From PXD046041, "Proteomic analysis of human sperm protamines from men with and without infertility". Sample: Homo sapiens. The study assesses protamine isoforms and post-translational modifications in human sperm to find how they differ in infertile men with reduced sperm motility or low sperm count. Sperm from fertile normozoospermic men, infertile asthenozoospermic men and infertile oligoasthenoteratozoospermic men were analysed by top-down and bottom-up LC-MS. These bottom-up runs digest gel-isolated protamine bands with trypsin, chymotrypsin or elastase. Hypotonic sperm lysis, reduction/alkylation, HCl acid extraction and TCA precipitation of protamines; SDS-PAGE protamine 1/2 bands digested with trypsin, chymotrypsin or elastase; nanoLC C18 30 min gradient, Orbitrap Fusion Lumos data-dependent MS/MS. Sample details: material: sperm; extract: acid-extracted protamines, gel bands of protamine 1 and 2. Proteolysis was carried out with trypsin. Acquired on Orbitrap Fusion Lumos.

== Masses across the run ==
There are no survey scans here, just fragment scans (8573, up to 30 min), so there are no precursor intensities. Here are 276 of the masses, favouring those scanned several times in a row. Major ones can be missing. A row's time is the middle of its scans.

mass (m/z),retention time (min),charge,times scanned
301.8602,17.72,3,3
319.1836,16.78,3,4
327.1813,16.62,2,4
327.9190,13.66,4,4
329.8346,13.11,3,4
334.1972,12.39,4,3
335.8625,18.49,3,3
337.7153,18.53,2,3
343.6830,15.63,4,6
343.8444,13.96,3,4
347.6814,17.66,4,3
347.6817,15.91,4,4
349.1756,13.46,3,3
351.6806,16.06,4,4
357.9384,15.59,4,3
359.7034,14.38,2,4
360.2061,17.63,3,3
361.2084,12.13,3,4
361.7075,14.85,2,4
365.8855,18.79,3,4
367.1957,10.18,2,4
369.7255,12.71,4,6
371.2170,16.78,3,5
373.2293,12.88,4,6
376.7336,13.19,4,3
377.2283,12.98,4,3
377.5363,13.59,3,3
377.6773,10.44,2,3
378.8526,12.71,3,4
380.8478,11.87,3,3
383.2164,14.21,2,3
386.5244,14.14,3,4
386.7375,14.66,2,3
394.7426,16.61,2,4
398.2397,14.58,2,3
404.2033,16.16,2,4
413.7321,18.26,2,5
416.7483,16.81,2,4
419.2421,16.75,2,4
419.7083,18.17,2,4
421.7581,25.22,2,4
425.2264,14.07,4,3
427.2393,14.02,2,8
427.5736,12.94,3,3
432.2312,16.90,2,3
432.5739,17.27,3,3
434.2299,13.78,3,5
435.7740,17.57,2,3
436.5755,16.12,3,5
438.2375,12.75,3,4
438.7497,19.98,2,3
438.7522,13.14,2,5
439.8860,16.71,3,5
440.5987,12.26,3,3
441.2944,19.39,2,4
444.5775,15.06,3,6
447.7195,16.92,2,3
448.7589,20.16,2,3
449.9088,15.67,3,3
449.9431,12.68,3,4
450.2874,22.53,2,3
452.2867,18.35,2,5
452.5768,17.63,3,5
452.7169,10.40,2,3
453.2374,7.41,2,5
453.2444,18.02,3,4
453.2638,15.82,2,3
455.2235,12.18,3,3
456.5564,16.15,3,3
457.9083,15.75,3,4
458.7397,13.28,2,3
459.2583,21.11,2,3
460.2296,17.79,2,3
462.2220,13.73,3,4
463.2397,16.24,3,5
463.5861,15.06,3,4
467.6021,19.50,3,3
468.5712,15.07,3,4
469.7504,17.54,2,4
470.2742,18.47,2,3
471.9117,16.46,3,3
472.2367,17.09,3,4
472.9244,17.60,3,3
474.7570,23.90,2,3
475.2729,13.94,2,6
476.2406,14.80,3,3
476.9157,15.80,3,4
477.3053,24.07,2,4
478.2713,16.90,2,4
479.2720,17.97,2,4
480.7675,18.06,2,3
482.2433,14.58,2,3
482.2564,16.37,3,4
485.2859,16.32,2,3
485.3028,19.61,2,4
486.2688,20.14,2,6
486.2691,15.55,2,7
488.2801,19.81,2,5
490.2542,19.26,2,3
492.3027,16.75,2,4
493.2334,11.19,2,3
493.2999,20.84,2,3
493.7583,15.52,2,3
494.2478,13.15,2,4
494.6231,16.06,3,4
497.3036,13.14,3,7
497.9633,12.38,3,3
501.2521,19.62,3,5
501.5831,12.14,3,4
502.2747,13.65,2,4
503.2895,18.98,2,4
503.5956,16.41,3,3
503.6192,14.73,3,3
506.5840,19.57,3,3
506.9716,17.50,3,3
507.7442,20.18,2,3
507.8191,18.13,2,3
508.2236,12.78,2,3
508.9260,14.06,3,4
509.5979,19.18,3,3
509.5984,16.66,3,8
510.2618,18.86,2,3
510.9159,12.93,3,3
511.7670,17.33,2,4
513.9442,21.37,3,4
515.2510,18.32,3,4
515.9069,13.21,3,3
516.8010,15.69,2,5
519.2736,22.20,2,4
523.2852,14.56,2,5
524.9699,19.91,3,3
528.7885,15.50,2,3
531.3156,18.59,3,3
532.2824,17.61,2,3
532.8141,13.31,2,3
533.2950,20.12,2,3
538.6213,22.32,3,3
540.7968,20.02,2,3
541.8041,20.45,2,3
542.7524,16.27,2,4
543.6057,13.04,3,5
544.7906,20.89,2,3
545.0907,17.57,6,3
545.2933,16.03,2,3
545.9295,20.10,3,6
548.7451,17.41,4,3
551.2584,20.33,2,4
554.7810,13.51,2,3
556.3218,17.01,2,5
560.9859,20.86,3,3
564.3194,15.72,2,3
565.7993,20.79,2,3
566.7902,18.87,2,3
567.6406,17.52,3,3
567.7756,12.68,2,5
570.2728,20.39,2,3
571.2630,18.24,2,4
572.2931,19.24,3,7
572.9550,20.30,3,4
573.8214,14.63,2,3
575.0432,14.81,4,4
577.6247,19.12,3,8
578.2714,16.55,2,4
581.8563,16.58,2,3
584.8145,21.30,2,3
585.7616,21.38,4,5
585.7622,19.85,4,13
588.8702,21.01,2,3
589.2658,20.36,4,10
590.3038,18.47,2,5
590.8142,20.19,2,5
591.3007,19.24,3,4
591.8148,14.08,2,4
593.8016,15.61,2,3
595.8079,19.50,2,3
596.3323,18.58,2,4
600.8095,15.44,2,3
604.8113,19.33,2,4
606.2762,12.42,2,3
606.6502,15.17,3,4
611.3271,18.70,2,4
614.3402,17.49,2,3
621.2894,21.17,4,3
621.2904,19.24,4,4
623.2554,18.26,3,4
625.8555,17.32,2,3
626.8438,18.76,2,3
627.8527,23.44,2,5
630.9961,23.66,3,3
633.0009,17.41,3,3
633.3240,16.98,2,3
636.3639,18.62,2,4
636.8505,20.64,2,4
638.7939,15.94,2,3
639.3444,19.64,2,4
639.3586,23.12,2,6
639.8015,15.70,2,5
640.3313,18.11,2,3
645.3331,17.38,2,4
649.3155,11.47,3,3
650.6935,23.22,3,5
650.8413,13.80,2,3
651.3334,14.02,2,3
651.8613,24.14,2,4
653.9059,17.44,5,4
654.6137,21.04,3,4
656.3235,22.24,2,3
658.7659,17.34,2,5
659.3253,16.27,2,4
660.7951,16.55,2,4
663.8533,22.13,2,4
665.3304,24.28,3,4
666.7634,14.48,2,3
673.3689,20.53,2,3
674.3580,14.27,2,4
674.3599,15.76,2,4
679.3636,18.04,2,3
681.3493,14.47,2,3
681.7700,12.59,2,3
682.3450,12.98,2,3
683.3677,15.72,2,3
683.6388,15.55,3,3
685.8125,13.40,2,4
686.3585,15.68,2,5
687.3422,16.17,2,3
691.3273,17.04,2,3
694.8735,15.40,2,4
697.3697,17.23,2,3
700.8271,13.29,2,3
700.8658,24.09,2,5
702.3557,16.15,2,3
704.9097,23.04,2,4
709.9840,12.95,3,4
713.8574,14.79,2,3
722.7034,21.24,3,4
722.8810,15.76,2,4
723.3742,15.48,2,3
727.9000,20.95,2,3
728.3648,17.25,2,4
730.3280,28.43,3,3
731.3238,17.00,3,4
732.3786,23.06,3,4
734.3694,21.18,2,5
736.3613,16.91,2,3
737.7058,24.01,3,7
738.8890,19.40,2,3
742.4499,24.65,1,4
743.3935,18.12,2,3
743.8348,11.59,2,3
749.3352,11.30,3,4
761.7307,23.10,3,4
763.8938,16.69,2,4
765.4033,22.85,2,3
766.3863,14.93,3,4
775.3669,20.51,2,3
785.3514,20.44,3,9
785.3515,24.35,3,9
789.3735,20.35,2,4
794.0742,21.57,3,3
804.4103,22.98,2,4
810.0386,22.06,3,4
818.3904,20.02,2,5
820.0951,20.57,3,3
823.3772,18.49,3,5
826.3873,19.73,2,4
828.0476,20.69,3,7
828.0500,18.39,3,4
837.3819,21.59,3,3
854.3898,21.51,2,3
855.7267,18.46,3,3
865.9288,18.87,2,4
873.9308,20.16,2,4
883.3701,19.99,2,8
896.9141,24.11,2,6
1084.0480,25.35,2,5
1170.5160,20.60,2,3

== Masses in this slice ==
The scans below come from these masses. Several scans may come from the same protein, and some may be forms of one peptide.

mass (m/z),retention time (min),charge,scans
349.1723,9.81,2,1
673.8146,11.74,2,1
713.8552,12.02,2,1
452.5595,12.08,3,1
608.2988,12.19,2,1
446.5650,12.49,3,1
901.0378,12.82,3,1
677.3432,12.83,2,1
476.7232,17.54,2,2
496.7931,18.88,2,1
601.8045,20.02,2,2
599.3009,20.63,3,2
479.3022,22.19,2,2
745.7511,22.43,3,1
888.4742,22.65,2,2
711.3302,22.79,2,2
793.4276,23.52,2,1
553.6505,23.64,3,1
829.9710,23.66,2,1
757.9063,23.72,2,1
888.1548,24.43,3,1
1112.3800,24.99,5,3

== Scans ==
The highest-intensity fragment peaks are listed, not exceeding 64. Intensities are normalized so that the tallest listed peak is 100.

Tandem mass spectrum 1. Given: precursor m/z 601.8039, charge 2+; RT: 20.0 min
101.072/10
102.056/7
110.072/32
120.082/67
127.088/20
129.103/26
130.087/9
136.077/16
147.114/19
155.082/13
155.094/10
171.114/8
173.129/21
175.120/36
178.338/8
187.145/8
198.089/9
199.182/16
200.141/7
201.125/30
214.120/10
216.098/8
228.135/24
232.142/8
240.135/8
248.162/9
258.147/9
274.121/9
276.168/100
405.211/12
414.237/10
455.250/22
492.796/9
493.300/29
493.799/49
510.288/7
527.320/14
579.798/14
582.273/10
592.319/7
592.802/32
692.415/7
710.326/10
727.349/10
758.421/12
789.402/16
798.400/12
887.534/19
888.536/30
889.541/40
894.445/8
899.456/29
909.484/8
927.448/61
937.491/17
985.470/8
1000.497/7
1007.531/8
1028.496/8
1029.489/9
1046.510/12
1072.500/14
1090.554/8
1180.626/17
Peak identities: no ion series assigned
Candidates: no reliable match

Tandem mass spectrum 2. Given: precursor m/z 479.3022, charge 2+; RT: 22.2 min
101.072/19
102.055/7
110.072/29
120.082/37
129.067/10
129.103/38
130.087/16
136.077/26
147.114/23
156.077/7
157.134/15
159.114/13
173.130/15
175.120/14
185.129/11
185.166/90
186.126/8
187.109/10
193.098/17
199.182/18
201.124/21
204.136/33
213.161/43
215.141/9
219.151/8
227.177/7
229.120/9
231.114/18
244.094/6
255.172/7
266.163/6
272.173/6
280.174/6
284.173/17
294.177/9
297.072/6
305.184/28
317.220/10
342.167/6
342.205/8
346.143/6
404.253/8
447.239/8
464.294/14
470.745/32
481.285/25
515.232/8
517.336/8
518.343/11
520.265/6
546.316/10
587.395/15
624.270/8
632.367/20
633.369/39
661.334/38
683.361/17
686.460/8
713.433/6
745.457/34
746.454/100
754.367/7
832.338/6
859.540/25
Peak identities: y1 +K (147.114), y2 +G (204.136), y3 +T (305.184), y4 +V (404.253), y5 +L (517.336), y6 +D (632.367), y7 +I (745.457), b2 +VL (213.161), y1-H2O (129.103), y1-NH3 (130.087), y2-H2O (186.126), y2-NH3 (187.109), a2 (185.166), LID internal (342.205)
Candidates:
#1 VLIDLVTGK, 99%

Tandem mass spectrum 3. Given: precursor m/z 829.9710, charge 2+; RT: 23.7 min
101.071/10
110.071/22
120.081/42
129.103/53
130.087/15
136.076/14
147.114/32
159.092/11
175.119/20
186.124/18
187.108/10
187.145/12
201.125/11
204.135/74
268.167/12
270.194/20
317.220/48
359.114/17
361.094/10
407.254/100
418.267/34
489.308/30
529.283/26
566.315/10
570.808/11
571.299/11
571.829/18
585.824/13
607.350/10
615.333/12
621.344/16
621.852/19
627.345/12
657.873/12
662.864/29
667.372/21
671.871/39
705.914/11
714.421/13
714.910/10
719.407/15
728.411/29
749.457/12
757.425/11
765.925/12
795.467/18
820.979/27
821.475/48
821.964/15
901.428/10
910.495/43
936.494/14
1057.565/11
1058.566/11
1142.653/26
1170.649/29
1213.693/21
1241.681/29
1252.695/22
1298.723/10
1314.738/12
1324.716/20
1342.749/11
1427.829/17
Peak identities: y1 +K (147.114), y2 +G (204.135), y3 +L (317.220), y4 +T (418.267), y5 +A (489.308), y7 +FI (749.457), y11 (1252.695), b2 +RL (270.194), b3 +H (407.254), b5 +PY (667.372), b6 +K (795.467), b7 +D (910.495), b8 +F (1057.565), b8++ (529.283), b9 +I (1170.649), b9++ (585.824), b10 +A (1241.681), b10++ (621.344), b11++ +T (671.871), b12++ +L (728.411), y1-H2O (129.103), y1-NH3 (130.087), y2-H2O (186.124), y2-NH3 (187.108), b11-H2O (1324.716), b11-H2O++ (662.864), b12-H2O++ (719.407), a9 (1142.653), a10 (1213.693), p-H2O++ (820.979), immonium H (110.071), immonium F (120.081), immonium Y (136.076), p-H2O++ isotope (821.475), b8 isotope (1058.566)
Candidates:
#1 RLHPYKDFIATLGK, 99%

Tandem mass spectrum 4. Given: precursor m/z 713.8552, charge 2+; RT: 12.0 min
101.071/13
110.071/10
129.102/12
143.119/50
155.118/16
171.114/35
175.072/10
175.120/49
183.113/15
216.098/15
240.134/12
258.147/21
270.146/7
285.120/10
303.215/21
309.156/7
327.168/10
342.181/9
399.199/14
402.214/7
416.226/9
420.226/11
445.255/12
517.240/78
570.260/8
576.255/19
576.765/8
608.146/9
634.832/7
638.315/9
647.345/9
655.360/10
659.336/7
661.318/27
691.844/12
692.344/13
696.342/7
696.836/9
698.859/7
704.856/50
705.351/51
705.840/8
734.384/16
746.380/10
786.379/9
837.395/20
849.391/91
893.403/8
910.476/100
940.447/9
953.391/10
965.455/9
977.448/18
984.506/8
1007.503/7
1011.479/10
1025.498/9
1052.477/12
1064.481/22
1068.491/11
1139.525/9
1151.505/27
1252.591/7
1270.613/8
Peak identities: y1 +R (175.120), y4 +GPS (416.226), y7 +PAA (655.360), y10 +PTG (910.476), y11 +D (1025.498), y13++ +SR (634.832), b4 (402.214), b5 +D (517.240), b10 (940.447), b11 +A (1011.479), b12 +G (1068.491), b14 +PS (1252.591), y3-NH3 (342.181), y4-NH3 (399.199), y7-NH3 (638.315), y11-H2O (1007.503), p-H2O++ (704.856), p-NH3++ (705.351), PAA internal (240.134), TGPA internal (327.168)
Candidates:
#1 ASSRDPTGPAAGPSR, 99%

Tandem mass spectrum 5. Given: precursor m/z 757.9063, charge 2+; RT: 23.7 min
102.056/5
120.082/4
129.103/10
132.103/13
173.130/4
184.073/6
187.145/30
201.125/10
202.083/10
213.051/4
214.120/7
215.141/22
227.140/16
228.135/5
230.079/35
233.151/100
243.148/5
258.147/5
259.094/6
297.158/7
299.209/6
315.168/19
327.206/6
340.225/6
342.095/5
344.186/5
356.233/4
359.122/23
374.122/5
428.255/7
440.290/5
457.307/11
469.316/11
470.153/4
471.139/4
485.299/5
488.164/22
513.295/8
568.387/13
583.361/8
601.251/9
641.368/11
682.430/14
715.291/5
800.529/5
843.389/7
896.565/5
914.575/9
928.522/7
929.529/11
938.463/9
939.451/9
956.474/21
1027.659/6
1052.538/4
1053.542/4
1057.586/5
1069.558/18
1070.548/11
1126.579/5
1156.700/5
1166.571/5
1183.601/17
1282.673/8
Peak identities: y1 +I (132.103), y2 +T (233.151), y8 (800.529), y9 +N (914.575), y10 +L (1027.659), y11 +E (1156.700), b2 +ND (230.079), b3 +E (359.122), b4 +E (488.164), b5 +L (601.251), b6 +N (715.291), b7 +K (843.389), b8 +L (956.474), b9 +L (1069.558), b10 +G (1126.579), b11 +G (1183.601), b12 +V (1282.673), y2-H2O (215.141), y5-H2O (428.255), y9-H2O (896.565), b2-NH3 (213.051), b3-NH3 (342.095), b4-H2O (470.153), b4-NH3 (471.139), b8-H2O (938.463), b8-NH3 (939.451), b9-NH3 (1052.538), b11-NH3 (1166.571), a2 (202.083), VT-CO internal (173.130), VT internal (201.125), GGV internal (214.120), LN internal (228.135), NK internal (243.148), GVT internal (258.147), EE internal (259.094), GGVT internal (315.168), LGGV internal (327.206), LNK internal (356.233), DEE internal (374.122), LNKL internal (469.316), immonium E (102.056), b9-NH3 isotope (1053.542)
Candidates:
#1 NDEELNKLLGGVTI, 99%

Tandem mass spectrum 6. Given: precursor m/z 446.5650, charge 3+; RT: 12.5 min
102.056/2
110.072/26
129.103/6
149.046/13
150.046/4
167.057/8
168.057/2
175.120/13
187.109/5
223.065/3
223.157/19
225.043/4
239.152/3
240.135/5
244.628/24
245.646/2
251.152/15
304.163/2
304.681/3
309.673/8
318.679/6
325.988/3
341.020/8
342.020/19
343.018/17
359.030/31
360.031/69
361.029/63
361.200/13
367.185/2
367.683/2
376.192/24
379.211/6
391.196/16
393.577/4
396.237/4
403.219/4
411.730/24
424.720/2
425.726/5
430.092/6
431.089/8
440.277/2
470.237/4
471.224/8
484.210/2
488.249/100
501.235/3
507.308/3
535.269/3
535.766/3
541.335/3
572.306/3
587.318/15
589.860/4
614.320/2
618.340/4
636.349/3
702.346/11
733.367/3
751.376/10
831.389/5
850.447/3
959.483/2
Peak identities: y1 +R (175.120), y2 +E (304.163), y3 +S (391.196), y4 +P (488.249), y4++ (244.628), y5 +V (587.318), y6 +D (702.346), y7 +E (831.389), y8 +K (959.483), b2 +HI (251.152), b3 +Q (379.211), b4 +K (507.308), b5 +E (636.349), b5++ (318.679), b6 +D (751.376), b6++ (376.192), b7 +V (850.447), b7++ (425.726), y4-H2O (470.237), y4-NH3 (471.224), y9-H2O++ (535.269), y9-NH3++ (535.766), b3-H2O (361.200), b4-NH3++ (245.646), b5-H2O (618.340), b5-H2O++ (309.673), b6-H2O (733.367), b6-H2O++ (367.185), b6-NH3++ (367.683), a2 (223.157), QKED internal (501.235), immonium E (102.056), immonium H (110.072)
Candidates:
#1 HIQKEDVPSER, 99%

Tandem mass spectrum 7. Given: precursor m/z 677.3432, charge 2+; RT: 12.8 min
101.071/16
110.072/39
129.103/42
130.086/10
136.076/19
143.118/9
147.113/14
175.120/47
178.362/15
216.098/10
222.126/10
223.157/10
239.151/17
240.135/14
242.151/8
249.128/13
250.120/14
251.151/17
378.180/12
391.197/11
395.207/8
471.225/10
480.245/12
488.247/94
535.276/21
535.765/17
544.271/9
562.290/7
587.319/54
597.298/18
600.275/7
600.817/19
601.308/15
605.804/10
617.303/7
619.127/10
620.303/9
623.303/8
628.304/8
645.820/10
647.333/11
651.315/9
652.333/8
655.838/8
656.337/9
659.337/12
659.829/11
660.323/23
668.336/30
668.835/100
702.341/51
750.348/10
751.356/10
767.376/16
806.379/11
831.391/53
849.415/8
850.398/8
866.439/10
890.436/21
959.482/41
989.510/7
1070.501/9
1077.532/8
Compared with scan 6, this peptide measures about 16.00 Da heavier. Shared peaks include that scan's y1, y3, y4, y5, y6, y7 and y8. Shifted by that mass: that scan's b3 to 395.207, b5 to 652.333, b6 to 767.376, b7 to 866.439.
Peak identities: y1 +R (175.120), y3 +SE (391.197), y4 +P (488.247), y5 +V (587.319), y6 +D (702.341), y7 +E (831.391), y8 +K (959.482), y8++ (480.245), y9++ +Q (544.271), y10++ +I (600.817), b3 +H[+15.9949]IQ (395.207), b5 +KE (652.333), b6 +D (767.376), b7 +V (866.439), y4-NH3 (471.225), y9-NH3 (1070.501), y9-H2O++ (535.276), y9-NH3++ (535.765), b3-NH3 (378.180), b6-NH3 (750.348), b7-NH3 (849.415), a2 (239.151), p-H2O++ (668.336), p-NH3++ (668.835), IQ internal (242.151), immonium Q (101.071), immonium H (110.072)
Candidates:
#1 H[+15.9949]IQKEDVPSER, 90%

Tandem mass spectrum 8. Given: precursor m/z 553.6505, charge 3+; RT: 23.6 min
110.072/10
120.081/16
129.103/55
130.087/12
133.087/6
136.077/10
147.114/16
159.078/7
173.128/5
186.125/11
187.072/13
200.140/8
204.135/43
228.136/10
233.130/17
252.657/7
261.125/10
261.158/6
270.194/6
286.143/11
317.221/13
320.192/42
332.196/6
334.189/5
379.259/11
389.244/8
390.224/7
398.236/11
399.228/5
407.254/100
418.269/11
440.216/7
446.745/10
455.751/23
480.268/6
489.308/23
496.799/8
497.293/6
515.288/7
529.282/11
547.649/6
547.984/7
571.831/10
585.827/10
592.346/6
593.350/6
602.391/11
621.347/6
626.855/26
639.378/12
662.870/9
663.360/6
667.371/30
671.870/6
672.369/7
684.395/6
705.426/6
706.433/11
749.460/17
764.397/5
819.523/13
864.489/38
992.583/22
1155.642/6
Same neutral mass as scan 3, in a different charge state and at about the same time. Recurring here: scan 3's b10++, b11++, y1, y2, y3, y4, y5 and y7.
Peak identities: y1 +K (147.114), y2 +G (204.135), y3 +L (317.221), y4 +T (418.269), y5 +A (489.308), y6 +I (602.391), y7 +F (749.460), y8 +D (864.489), y9 +K (992.583), y9++ (496.799), y10 +Y (1155.642), y11++ +P (626.855), b2 +RL (270.194), b3 +H (407.254), b4++ +P (252.657), b5 +Y (667.371), b5++ (334.189), b6++ +K (398.236), b7++ +D (455.751), b8++ +F (529.282), b9++ +I (585.827), b10++ +A (621.347), b11++ +T (671.870), y1-H2O (129.103), y1-NH3 (130.087), y2-H2O (186.125), b3-H2O (389.244), b3-NH3 (390.224), b7-H2O++ (446.745), b11-H2O++ (662.870), b11-NH3++ (663.360), a3 (379.259), a5 (639.378), p-H2O+++ (547.649), p-NH3+++ (547.984), PY-CO internal (233.130), PY internal (261.125), FIA internal (332.196), PYKDFI internal (764.397), immonium H (110.072), immonium F (120.081), immonium Y (136.077), b11++ isotope (672.369)
Candidates:
#1 RLHPYKDFIATLGK, 99%

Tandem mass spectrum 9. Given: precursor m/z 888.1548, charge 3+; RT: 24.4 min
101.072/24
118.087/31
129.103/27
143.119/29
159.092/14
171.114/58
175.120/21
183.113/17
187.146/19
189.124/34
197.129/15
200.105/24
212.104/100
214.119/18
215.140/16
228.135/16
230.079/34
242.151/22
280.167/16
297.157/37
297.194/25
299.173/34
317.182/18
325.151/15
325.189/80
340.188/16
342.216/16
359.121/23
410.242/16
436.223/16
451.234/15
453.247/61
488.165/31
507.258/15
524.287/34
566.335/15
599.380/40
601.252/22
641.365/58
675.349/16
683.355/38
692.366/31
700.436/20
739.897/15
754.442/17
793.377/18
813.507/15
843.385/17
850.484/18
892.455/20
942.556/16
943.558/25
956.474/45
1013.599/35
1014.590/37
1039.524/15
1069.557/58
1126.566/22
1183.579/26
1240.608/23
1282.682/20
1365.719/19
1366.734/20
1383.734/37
Relative to scan 5, the neutral mass is about 1147.64 Da heavier. Shared peaks include that scan's b4, b5, b7, b8, b9, b10, b11 and b12.
Peak identities: y1 +V (118.087), y2 +A (189.124), y3 +Q (317.182), y6 +PNI (641.365), y7 +L (754.442), b2 +ND (230.079), b3 +E (359.121), b4 +E (488.165), b5 +L (601.252), b7 +NK (843.385), b8 +L (956.474), b9 +L (1069.557), b10 +G (1126.566), b11 +G (1183.579), b12 +V (1282.682), b13 +T (1383.734), b13++ (692.366), y2-H2O (171.114), y3-H2O (299.173), b13-H2O (1365.719), b13-H2O++ (683.355), b14-H2O++ (739.897), GGV internal (214.119), LGG internal (228.135), LPN internal (325.189), PNIQ internal (453.247), PNIQA internal (524.287), immonium Q (101.072), b13-H2O isotope (1366.734)
Candidates:
#1 NDEELNKLLGGVTIAQGGVLPNIQAV, 99%

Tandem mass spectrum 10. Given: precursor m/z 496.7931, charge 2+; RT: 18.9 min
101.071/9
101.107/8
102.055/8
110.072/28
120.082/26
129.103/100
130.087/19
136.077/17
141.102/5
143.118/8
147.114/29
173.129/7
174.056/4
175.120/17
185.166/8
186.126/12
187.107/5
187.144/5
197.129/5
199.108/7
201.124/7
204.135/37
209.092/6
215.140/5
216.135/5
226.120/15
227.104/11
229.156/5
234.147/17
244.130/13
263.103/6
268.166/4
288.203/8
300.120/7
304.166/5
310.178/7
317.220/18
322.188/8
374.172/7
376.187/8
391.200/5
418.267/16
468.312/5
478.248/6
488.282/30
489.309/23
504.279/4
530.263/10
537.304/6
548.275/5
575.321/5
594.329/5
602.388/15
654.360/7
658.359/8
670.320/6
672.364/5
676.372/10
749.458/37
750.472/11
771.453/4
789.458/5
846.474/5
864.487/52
Compared with scan 3, the neutral mass is about 666.36 Da lighter. Shared peaks include that scan's y1, y2, y3, y4, y5 and y7. Moved by the same mass: scan 3's b8 to 391.200 (b3 here), b10 to 575.321 (b5 here).
Peak identities: y1 +K (147.114), y2 +G (204.135), y3 +L (317.220), y4 +T (418.267), y5 +A (489.309), y6 +I (602.388), y7 +F (749.458), y8 +D (864.487), b2 +KD (244.130), b3 +F (391.200), b4 +I (504.279), b5 +A (575.321), b6 +T (676.372), b7 +L (789.458), b8 +G (846.474), y1-H2O (129.103), y1-NH3 (130.087), y2-H2O (186.126), y2-NH3 (187.107), y4-NH3++ (201.124), b2-H2O (226.120), b2-NH3 (227.104), b3-NH3 (374.172), b6-H2O (658.359), b7-H2O (771.453), a1 (101.107), a2 (216.135), p-NH3++ (488.282), TL-CO internal (187.144), TL-H2O internal (197.129), TL internal (215.140), DF internal (263.103), DFI internal (376.187), immonium F (120.082)
Candidates:
#1 KDFIATLGK, 99%

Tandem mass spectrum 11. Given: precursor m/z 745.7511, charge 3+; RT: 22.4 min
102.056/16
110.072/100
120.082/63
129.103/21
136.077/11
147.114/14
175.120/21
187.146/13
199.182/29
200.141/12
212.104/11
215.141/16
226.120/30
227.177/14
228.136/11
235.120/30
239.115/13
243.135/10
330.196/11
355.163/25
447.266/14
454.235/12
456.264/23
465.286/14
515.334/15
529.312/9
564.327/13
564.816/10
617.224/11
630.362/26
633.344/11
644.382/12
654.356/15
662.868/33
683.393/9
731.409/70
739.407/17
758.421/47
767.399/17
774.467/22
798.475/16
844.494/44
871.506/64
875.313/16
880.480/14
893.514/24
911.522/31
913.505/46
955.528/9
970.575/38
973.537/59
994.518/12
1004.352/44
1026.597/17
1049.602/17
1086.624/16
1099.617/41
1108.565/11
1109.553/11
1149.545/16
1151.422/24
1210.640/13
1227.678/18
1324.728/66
Peak identities: y1 +R (175.120), y4 +NLL (515.334), y5 +E (644.382), y6 +N (758.421), y7 +L (871.506), y8 +V (970.575), y9 +E (1099.617), y10 +Q (1227.678), y11 +P (1324.728), y11++ (662.868), y15++ (880.480), y18++ +PIK (1049.602), b2 +HP (235.120), b8 (911.522), b8++ (456.264), b11++ +PQE (633.344), y10-NH3 (1210.640), y11-NH3++ (654.356), b3-H2O (330.196), b8-H2O (893.514), b8-H2O++ (447.266), LL-CO internal (199.182), LN-CO internal (200.141), PQ internal (226.120), LL internal (227.177), LN internal (228.136), PQE internal (355.163), PQEV internal (454.235), immonium E (102.056), immonium H (110.072)
Candidates:
#1 HPIKHQGLPQEVLNENLLR, 99%

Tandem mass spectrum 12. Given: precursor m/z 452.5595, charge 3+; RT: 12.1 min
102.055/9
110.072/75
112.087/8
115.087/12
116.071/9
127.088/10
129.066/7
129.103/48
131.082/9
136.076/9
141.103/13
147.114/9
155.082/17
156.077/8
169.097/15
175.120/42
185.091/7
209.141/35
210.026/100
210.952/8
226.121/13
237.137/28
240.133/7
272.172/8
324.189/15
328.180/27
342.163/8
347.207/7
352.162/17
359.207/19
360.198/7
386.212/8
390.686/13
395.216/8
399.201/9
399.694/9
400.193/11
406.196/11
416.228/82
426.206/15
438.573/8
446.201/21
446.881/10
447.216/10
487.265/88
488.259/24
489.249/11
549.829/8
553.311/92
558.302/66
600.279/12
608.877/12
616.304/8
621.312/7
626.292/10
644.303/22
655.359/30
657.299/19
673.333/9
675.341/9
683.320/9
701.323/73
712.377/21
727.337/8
Compared with scan 4, the neutral mass is about 71.04 Da lighter. Shared peaks include scan 4's y1, y4 and y7. Shifted by that mass: scan 4's b5 to 446.201 (b4 here).
Peak identities: y1 +R (175.120), y3 +PS (359.207), y4 +G (416.228), y5 +A (487.265), y6 +A (558.302), y7 +P (655.359), y7++ (328.180), y8 +G (712.377), b4 (446.201), b6 +PT (644.303), b7 +G (701.323), b8++ +P (399.694), y4-NH3 (399.201), b6-H2O (626.292), b7-H2O (683.320), b7-H2O++ (342.163), b8-H2O++ (390.686), b9-H2O++ (426.206), a6 (616.304), a7 (673.333), p-NH3+++ (446.881), GP-CO internal (127.088), AG internal (129.066), PA-CO internal (141.103), GP internal (155.082), PA internal (169.097), PS internal (185.091), GPA internal (226.121), immonium R-NH3 (112.087), p-NH3+++ isotope (447.216)
Candidates:
#1 SSRDPTGPAAGPSR, 99%

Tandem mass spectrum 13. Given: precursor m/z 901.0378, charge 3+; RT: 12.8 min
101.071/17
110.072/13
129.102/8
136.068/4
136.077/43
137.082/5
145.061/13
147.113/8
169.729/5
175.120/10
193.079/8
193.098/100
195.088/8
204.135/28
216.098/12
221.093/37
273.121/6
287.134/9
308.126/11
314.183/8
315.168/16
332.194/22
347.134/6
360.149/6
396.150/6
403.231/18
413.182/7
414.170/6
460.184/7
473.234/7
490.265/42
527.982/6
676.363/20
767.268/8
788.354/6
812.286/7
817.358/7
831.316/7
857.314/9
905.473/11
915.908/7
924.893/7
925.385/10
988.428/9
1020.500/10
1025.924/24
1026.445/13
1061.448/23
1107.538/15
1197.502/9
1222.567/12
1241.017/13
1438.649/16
Peak identities: y1 +K (147.113), y2 +G (204.135), y3 +Q (332.194), y4 +A (403.231), y5 +S (490.265), y7 +SV (676.363), y9 +TQ (905.473), y10 +D (1020.500), y11 +S (1107.538), y12 +D (1222.567), y14 +SE (1438.649), y15++ +H (788.354), y18++ +SEG (924.893), y20++ +SD (1025.924), y21++ +A (1061.448), y24++ +GSQ (1197.502), y25++ +S (1241.017), b2 +GY (221.093), b3 +S (308.126), y1-H2O (129.102), y3-H2O (314.183), y3-NH3 (315.168), y5-NH3 (473.234), b4-H2O (347.134), a2 (193.098), SG internal (145.061), GH internal (195.088), SQ internal (216.098), GSQ internal (273.121), SQA internal (287.134), immonium Q (101.071), immonium H (110.072), immonium Y (136.077), immonium Y isotope (137.082)
Candidates:
#1 GYSGSQASDSEGHSEDSDTQSVSAQGK, 99%

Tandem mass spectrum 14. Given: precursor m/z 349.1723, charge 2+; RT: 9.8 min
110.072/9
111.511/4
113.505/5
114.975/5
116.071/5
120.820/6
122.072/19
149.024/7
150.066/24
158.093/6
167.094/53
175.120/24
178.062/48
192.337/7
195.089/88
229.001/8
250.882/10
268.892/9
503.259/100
Peak identities: y1 +R (175.120), y5 (503.259), b2 +GH (195.089), y1-NH3 (158.093), a2 (167.094), immonium H (110.072)
Candidates:
#1 GHPGSSR, 60%
#2 another sequence or form, 40%

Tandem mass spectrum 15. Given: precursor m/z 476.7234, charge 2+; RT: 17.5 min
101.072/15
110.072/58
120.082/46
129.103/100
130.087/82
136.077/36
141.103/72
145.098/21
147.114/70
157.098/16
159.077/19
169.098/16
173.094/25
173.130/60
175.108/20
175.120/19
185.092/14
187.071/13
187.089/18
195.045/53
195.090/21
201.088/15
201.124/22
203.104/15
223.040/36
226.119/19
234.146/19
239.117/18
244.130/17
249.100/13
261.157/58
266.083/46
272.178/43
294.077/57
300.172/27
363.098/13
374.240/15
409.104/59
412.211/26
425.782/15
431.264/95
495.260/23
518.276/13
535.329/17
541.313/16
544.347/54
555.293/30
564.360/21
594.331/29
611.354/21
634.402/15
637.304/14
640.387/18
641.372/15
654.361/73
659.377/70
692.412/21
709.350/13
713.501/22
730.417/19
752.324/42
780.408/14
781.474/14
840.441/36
Peak identities: y1 +K (147.114), y2 +N (261.157), y3 +L (374.240), y4 +G (431.264), y5 +L (544.347), y6 +D (659.377), y7 +A (730.417), b2 +C[+47.9847]A (223.040), b3 +A (294.077), b4 +D (409.104), y1-H2O (129.103), y1-NH3 (130.087), y2-NH3 (244.130), y6-H2O (641.372), a2 (195.045), a3 (266.083)
Candidates:
#1 C[+47.9847]AADLGLNK, 85%
#2 another sequence or form, 15%

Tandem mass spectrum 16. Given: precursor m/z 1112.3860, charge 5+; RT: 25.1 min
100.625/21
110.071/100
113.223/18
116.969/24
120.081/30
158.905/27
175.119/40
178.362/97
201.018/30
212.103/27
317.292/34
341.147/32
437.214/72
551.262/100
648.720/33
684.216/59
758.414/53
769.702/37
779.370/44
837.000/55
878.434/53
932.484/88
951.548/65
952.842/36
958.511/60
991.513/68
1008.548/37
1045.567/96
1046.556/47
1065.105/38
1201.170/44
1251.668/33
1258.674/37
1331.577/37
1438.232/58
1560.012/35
Peak identities: no ion series assigned
Candidates: none found

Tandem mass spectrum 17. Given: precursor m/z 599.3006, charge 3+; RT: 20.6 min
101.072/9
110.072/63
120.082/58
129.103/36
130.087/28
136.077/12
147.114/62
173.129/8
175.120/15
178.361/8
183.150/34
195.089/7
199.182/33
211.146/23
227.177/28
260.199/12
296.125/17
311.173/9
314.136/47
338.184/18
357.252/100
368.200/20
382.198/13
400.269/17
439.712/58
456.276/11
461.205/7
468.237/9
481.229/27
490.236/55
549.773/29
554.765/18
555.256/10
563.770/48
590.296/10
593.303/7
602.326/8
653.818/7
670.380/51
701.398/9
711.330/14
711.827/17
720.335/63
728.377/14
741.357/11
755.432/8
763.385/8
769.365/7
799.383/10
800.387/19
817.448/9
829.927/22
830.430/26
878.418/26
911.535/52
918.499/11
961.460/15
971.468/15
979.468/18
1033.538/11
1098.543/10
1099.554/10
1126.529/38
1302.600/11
Peak identities: y1 +K (147.114), y2 +I (260.199), y3 +P (357.252), y6 +PTD (670.380), y7 +F (817.448), y8 +T (918.499), y15++ (829.927), b2 +HG (195.089), b7 (763.385), b7++ (382.198), b8 +D (878.418), b8++ (439.712), b9 +T (979.468), b9++ (490.236), b10 +F (1126.529), b10++ (563.770), b13++ +PTD (720.335), y1-H2O (129.103), y1-NH3 (130.087), b9-H2O (961.460), b9-H2O++ (481.229), b10-H2O++ (554.765), b10-NH3++ (555.256), b12-H2O++ (653.818), b13-H2O++ (711.330), b13-NH3++ (711.827), a10 (1098.543), p-H2O+++ (593.303), PI-CO internal (183.150), PI internal (211.146), PTD-H2O internal (296.125), PTD internal (314.136), DTFP internal (461.205), immonium H (110.072), immonium F (120.082), y15++ isotope (830.430), a10 isotope (1099.554)
Candidates:
#1 HGDRSPIDTFPTDPIK, 90%

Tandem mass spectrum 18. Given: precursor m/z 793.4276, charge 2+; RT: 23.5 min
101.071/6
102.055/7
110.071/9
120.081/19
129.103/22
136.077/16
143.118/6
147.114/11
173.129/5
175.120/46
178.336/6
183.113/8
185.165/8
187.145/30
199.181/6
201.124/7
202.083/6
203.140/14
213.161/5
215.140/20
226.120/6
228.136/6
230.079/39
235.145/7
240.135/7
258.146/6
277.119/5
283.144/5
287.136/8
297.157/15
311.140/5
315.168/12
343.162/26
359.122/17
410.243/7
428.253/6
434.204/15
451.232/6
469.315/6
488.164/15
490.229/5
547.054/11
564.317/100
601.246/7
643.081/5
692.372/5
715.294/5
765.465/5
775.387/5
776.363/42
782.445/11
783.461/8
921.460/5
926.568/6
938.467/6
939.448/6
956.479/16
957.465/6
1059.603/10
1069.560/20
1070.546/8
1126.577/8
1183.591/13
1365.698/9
Compared with scan 5, this peptide measures about 71.04 Da heavier. The peaks in common include that scan's b3, b4, b5, b6, b8, b9, b10 and b11. Moved by the same mass: that scan's y1 to 203.140 (y2 here).
Peak identities: y2 +IA (203.140), b2 +ND (230.079), b3 +E (359.122), b4 +E (488.164), b5 +L (601.246), b6 +N (715.294), b8 +KL (956.479), b9 +L (1069.560), b10 +G (1126.577), b11 +G (1183.591), b13++ +VT (692.372), b8-H2O (938.467), b8-NH3 (939.448), b13-H2O (1365.698), a2 (202.083), LGG internal (228.136), GVT-H2O internal (240.135), GVT internal (258.146), GGVT internal (315.168), LNKL internal (469.315), immonium E (102.055)
Candidates:
#1 NDEELNKLLGGVTIA, 99%

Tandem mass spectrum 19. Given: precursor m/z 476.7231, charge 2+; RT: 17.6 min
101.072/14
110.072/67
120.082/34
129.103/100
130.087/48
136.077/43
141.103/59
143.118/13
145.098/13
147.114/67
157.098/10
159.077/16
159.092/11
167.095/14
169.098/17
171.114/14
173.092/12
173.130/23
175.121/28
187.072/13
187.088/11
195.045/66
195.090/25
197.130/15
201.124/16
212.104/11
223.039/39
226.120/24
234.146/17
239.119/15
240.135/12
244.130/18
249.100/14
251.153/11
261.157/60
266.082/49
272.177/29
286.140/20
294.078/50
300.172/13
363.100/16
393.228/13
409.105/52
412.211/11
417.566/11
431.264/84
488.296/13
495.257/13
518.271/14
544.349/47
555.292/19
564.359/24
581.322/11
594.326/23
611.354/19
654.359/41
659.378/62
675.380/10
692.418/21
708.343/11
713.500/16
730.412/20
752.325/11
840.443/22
The same precursor as scan 15 and at about the same time. The peaks in common include that scan's b3, b4, y1, y2, y4, y5, y6 and y7.
Peak identities: y1 +K (147.114), y2 +N (261.157), y4 +GL (431.264), y5 +L (544.349), y6 +D (659.378), y7 +A (730.412), b2 +C[+47.9847]A (223.039), b3 +A (294.078), b4 +D (409.105), y1-H2O (129.103), y1-NH3 (130.087), y2-NH3 (244.130), a2 (195.045), a3 (266.082), DLG internal (286.140)
Candidates:
#1 C[+47.9847]AADLGLNK, 85%
#2 another sequence or form, 15%

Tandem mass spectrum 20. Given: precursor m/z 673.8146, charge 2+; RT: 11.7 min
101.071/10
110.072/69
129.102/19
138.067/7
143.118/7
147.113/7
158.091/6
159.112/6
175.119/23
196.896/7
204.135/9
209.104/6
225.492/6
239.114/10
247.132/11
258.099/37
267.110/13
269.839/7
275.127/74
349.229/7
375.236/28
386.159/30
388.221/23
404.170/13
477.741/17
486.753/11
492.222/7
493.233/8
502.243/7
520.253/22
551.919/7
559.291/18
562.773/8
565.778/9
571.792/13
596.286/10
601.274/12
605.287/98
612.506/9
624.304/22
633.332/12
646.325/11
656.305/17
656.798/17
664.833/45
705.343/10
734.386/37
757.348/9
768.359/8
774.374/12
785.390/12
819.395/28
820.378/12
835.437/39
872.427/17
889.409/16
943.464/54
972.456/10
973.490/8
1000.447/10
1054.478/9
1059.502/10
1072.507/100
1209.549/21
Peak identities: y1 +R (175.119), y3 +IS (375.236), y7 (785.390), y8 +S (872.427), y9 +A (943.464), y10 +E (1072.507), y11++ +H (605.287), b2 +HH (275.127), b3 +E (404.170), y1-NH3 (158.091), y7-NH3 (768.359), y11-H2O++ (596.286), b3-H2O (386.159), a2 (247.132), HA internal (209.104), HE-CO internal (239.114), HE internal (267.110), immonium H (110.072)
Candidates:
#1 HHEASSHADISR, 99%

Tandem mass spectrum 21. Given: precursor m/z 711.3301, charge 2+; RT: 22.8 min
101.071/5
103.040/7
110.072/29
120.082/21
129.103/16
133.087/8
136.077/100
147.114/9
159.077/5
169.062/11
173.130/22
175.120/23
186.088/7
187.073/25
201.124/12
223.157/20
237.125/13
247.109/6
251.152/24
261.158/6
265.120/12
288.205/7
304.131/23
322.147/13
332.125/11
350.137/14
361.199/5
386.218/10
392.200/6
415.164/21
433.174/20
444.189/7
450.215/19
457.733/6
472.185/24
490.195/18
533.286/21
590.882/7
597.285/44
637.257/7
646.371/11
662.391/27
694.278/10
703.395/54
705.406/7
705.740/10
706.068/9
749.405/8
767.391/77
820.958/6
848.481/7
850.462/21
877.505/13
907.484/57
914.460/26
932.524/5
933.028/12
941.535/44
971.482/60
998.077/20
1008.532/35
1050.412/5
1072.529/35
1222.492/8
Peak identities: y1 +R (175.120), y3 +QM[+15.9949] (450.215), y4 +F (597.285), y6 +GL (767.391), y7 +F (914.460), y7++ (457.733), y8 +G (971.482), y9 +T (1072.529), b2 +EG (187.073), b3 +Y (350.137), y3-CH4SO (386.218), y4-CH4SO (533.286), y5-CH4SO (646.371), y6-CH4SO (703.395), y7-CH4SO (850.462), y8-CH4SO (907.484), y9-CH4SO (1008.532), b2-H2O (169.062), b3-H2O (332.125), b4-H2O (433.174), b5-H2O (490.195), a2 (159.077), YT-CO internal (237.125), YT-H2O internal (247.109), YT internal (265.120), immonium Q (101.071), immonium F (120.082), immonium Y (136.077)
Candidates:
#1 EGYTGFGLFQM[+15.9949]R, 99%

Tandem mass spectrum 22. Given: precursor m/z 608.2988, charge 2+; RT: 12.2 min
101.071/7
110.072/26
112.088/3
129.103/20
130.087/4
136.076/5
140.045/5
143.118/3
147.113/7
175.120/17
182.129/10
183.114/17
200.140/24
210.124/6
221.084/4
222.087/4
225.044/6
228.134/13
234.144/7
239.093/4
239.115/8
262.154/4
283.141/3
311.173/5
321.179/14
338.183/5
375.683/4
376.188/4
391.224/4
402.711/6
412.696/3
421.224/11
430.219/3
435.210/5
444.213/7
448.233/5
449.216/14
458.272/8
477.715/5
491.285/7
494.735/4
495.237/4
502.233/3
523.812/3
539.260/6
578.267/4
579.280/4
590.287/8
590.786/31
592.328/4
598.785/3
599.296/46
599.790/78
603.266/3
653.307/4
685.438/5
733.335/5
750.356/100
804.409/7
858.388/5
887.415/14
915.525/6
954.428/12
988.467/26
Peak identities: y1 +R (175.120), y2 +S (262.154), y3 +N (376.188), y4 +Y (539.260), y5 +N (653.307), y6 +P (750.356), y6++ (375.683), y7 +H (887.415), y7++ (444.213), y8 +T (988.467), y8++ (494.735), b2 +QV (228.134), b8 (954.428), y6-NH3 (733.335), y7-H2O++ (435.210), b2-H2O (210.124), b3-H2O (311.173), b4-H2O (448.233), b4-NH3 (449.216), a1 (101.071), a2 (200.140), p-H2O++ (599.296), p-NH3++ (599.790), TH internal (239.115), VTH internal (338.183), immonium H (110.072), immonium R-NH3 (112.088), immonium Y (136.076), y8++ isotope (495.237)
Candidates:
#1 QVTHPNYNSR, 99%

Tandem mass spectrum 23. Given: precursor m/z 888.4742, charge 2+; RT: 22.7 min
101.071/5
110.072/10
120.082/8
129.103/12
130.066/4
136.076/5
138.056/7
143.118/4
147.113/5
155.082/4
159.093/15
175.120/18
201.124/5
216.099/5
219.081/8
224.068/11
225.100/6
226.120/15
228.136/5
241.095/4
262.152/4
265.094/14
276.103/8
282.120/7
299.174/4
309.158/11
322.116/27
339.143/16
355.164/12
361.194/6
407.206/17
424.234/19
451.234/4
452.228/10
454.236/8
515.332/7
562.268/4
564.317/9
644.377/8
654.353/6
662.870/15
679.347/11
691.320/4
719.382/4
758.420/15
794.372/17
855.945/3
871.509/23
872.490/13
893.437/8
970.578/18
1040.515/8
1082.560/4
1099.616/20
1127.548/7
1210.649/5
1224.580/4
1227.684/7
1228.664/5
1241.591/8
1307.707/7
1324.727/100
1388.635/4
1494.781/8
Against scan 11, the neutral mass is about 459.30 Da lighter. The peaks in common include that scan's y5, y6, y7, y8, y9, y10, y11 and y11++. Moved by the same mass: that scan's b8 to 452.228 (b4 here).
Peak identities: y1 +R (175.120), y4 +NLL (515.332), y5 +E (644.377), y6 +N (758.420), y7 +L (871.509), y8 +V (970.578), y9 +E (1099.616), y10 +Q (1227.684), y11 +P (1324.727), y11++ (662.870), b2 +H[+15.9949]Q (282.120), b3 +G (339.143), b4 +L (452.228), y10-NH3 (1210.649), y11-NH3 (1307.707), y11-NH3++ (654.353), b2-NH3 (265.094), b3-NH3 (322.116), a4 (424.234), PQ internal (226.120), LN internal (228.136), QGL internal (299.174), PQE internal (355.164), PQEV internal (454.236), immonium Q (101.071), immonium H (110.072)
Candidates:
#1 H[+15.9949]QGLPQEVLNENLLR, 70%
#2 another sequence or form, 30%

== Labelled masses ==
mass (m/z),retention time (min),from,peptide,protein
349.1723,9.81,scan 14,GHPGSSR (uncertain),"FLG, a contaminant, if the peptide is right"
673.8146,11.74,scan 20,HHEASSHADISR,"FLG, a contaminant"
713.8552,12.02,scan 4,ASSRDPTGPAAGPSR,FTMT
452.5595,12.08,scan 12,SSRDPTGPAAGPSR,FTMT
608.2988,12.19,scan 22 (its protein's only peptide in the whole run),QVTHPNYNSR,KLK14 (rests on one peptide)
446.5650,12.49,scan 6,HIQKEDVPSER,"CSN1S1 of Bos taurus, a contaminant"
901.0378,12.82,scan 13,GYSGSQASDSEGHSEDSDTQSVSAQGK,"FLG, a contaminant"
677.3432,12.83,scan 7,H[+15.9949]IQKEDVPSER,"CSN1S1 of Bos taurus, a contaminant"
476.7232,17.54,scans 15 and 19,C[+47.9847]AADLGLNK,HINT1
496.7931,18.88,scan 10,KDFIATLGK,ACP3
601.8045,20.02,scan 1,unknown,-
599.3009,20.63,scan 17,HGDRSPIDTFPTDPIK,ACP3
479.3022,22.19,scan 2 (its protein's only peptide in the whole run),VLIDLVTGK,CARD18 (rests on one peptide)
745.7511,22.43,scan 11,HPIKHQGLPQEVLNENLLR,"CSN1S1 of Bos taurus, a contaminant"
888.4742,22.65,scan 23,H[+15.9949]QGLPQEVLNENLLR (uncertain),"CSN1S1 of Bos taurus, a contaminant, if the peptide is right"
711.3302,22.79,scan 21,EGYTGFGLFQM[+15.9949]R,LYZL4
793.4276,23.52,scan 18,NDEELNKLLGGVTIA,H2AC1 (or a close relative)
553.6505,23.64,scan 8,RLHPYKDFIATLGK,ACP3
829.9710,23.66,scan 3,RLHPYKDFIATLGK,ACP3
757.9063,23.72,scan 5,NDEELNKLLGGVTI,H2AC1 (or a close relative)
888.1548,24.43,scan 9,NDEELNKLLGGVTIAQGGVLPNIQAV,H2AC1 (or a close relative)
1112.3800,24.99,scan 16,unknown,-

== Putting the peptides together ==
- Scans 3, 8, 10 and 17: 3 peptides of Prostatic acid phosphatase (ACP3, P15309). These scans cover residues 44-59 and 180-193 of its 386 residues.
- Scans 4 and 12: 2 peptides of Ferritin, mitochondrial (FTMT, Q8N4E7). These scans cover residues 53-67 of its 242 residues.
- Scans 5, 9 and 18: 3 peptides of Histone H2A type 1-A (H2AC1, Q96QV6). These scans cover residues 90-115 of its 131 residues. Each could also come from a close relative.
- Scans 6, 7 and 11: 2 peptides of Alpha-S1-casein (CSN1S1, P02662, Bos taurus), a common contaminant. These scans cover residues 19-37 and 95-105 of its 214 residues. Scan 23 may belong here too.
- Scans 13 and 20: 2 peptides of Filaggrin (FLG, P20930), a common contaminant. These scans cover residues 913-924 and 2038-2064 of its 4061 residues. Scan 14 may belong here too.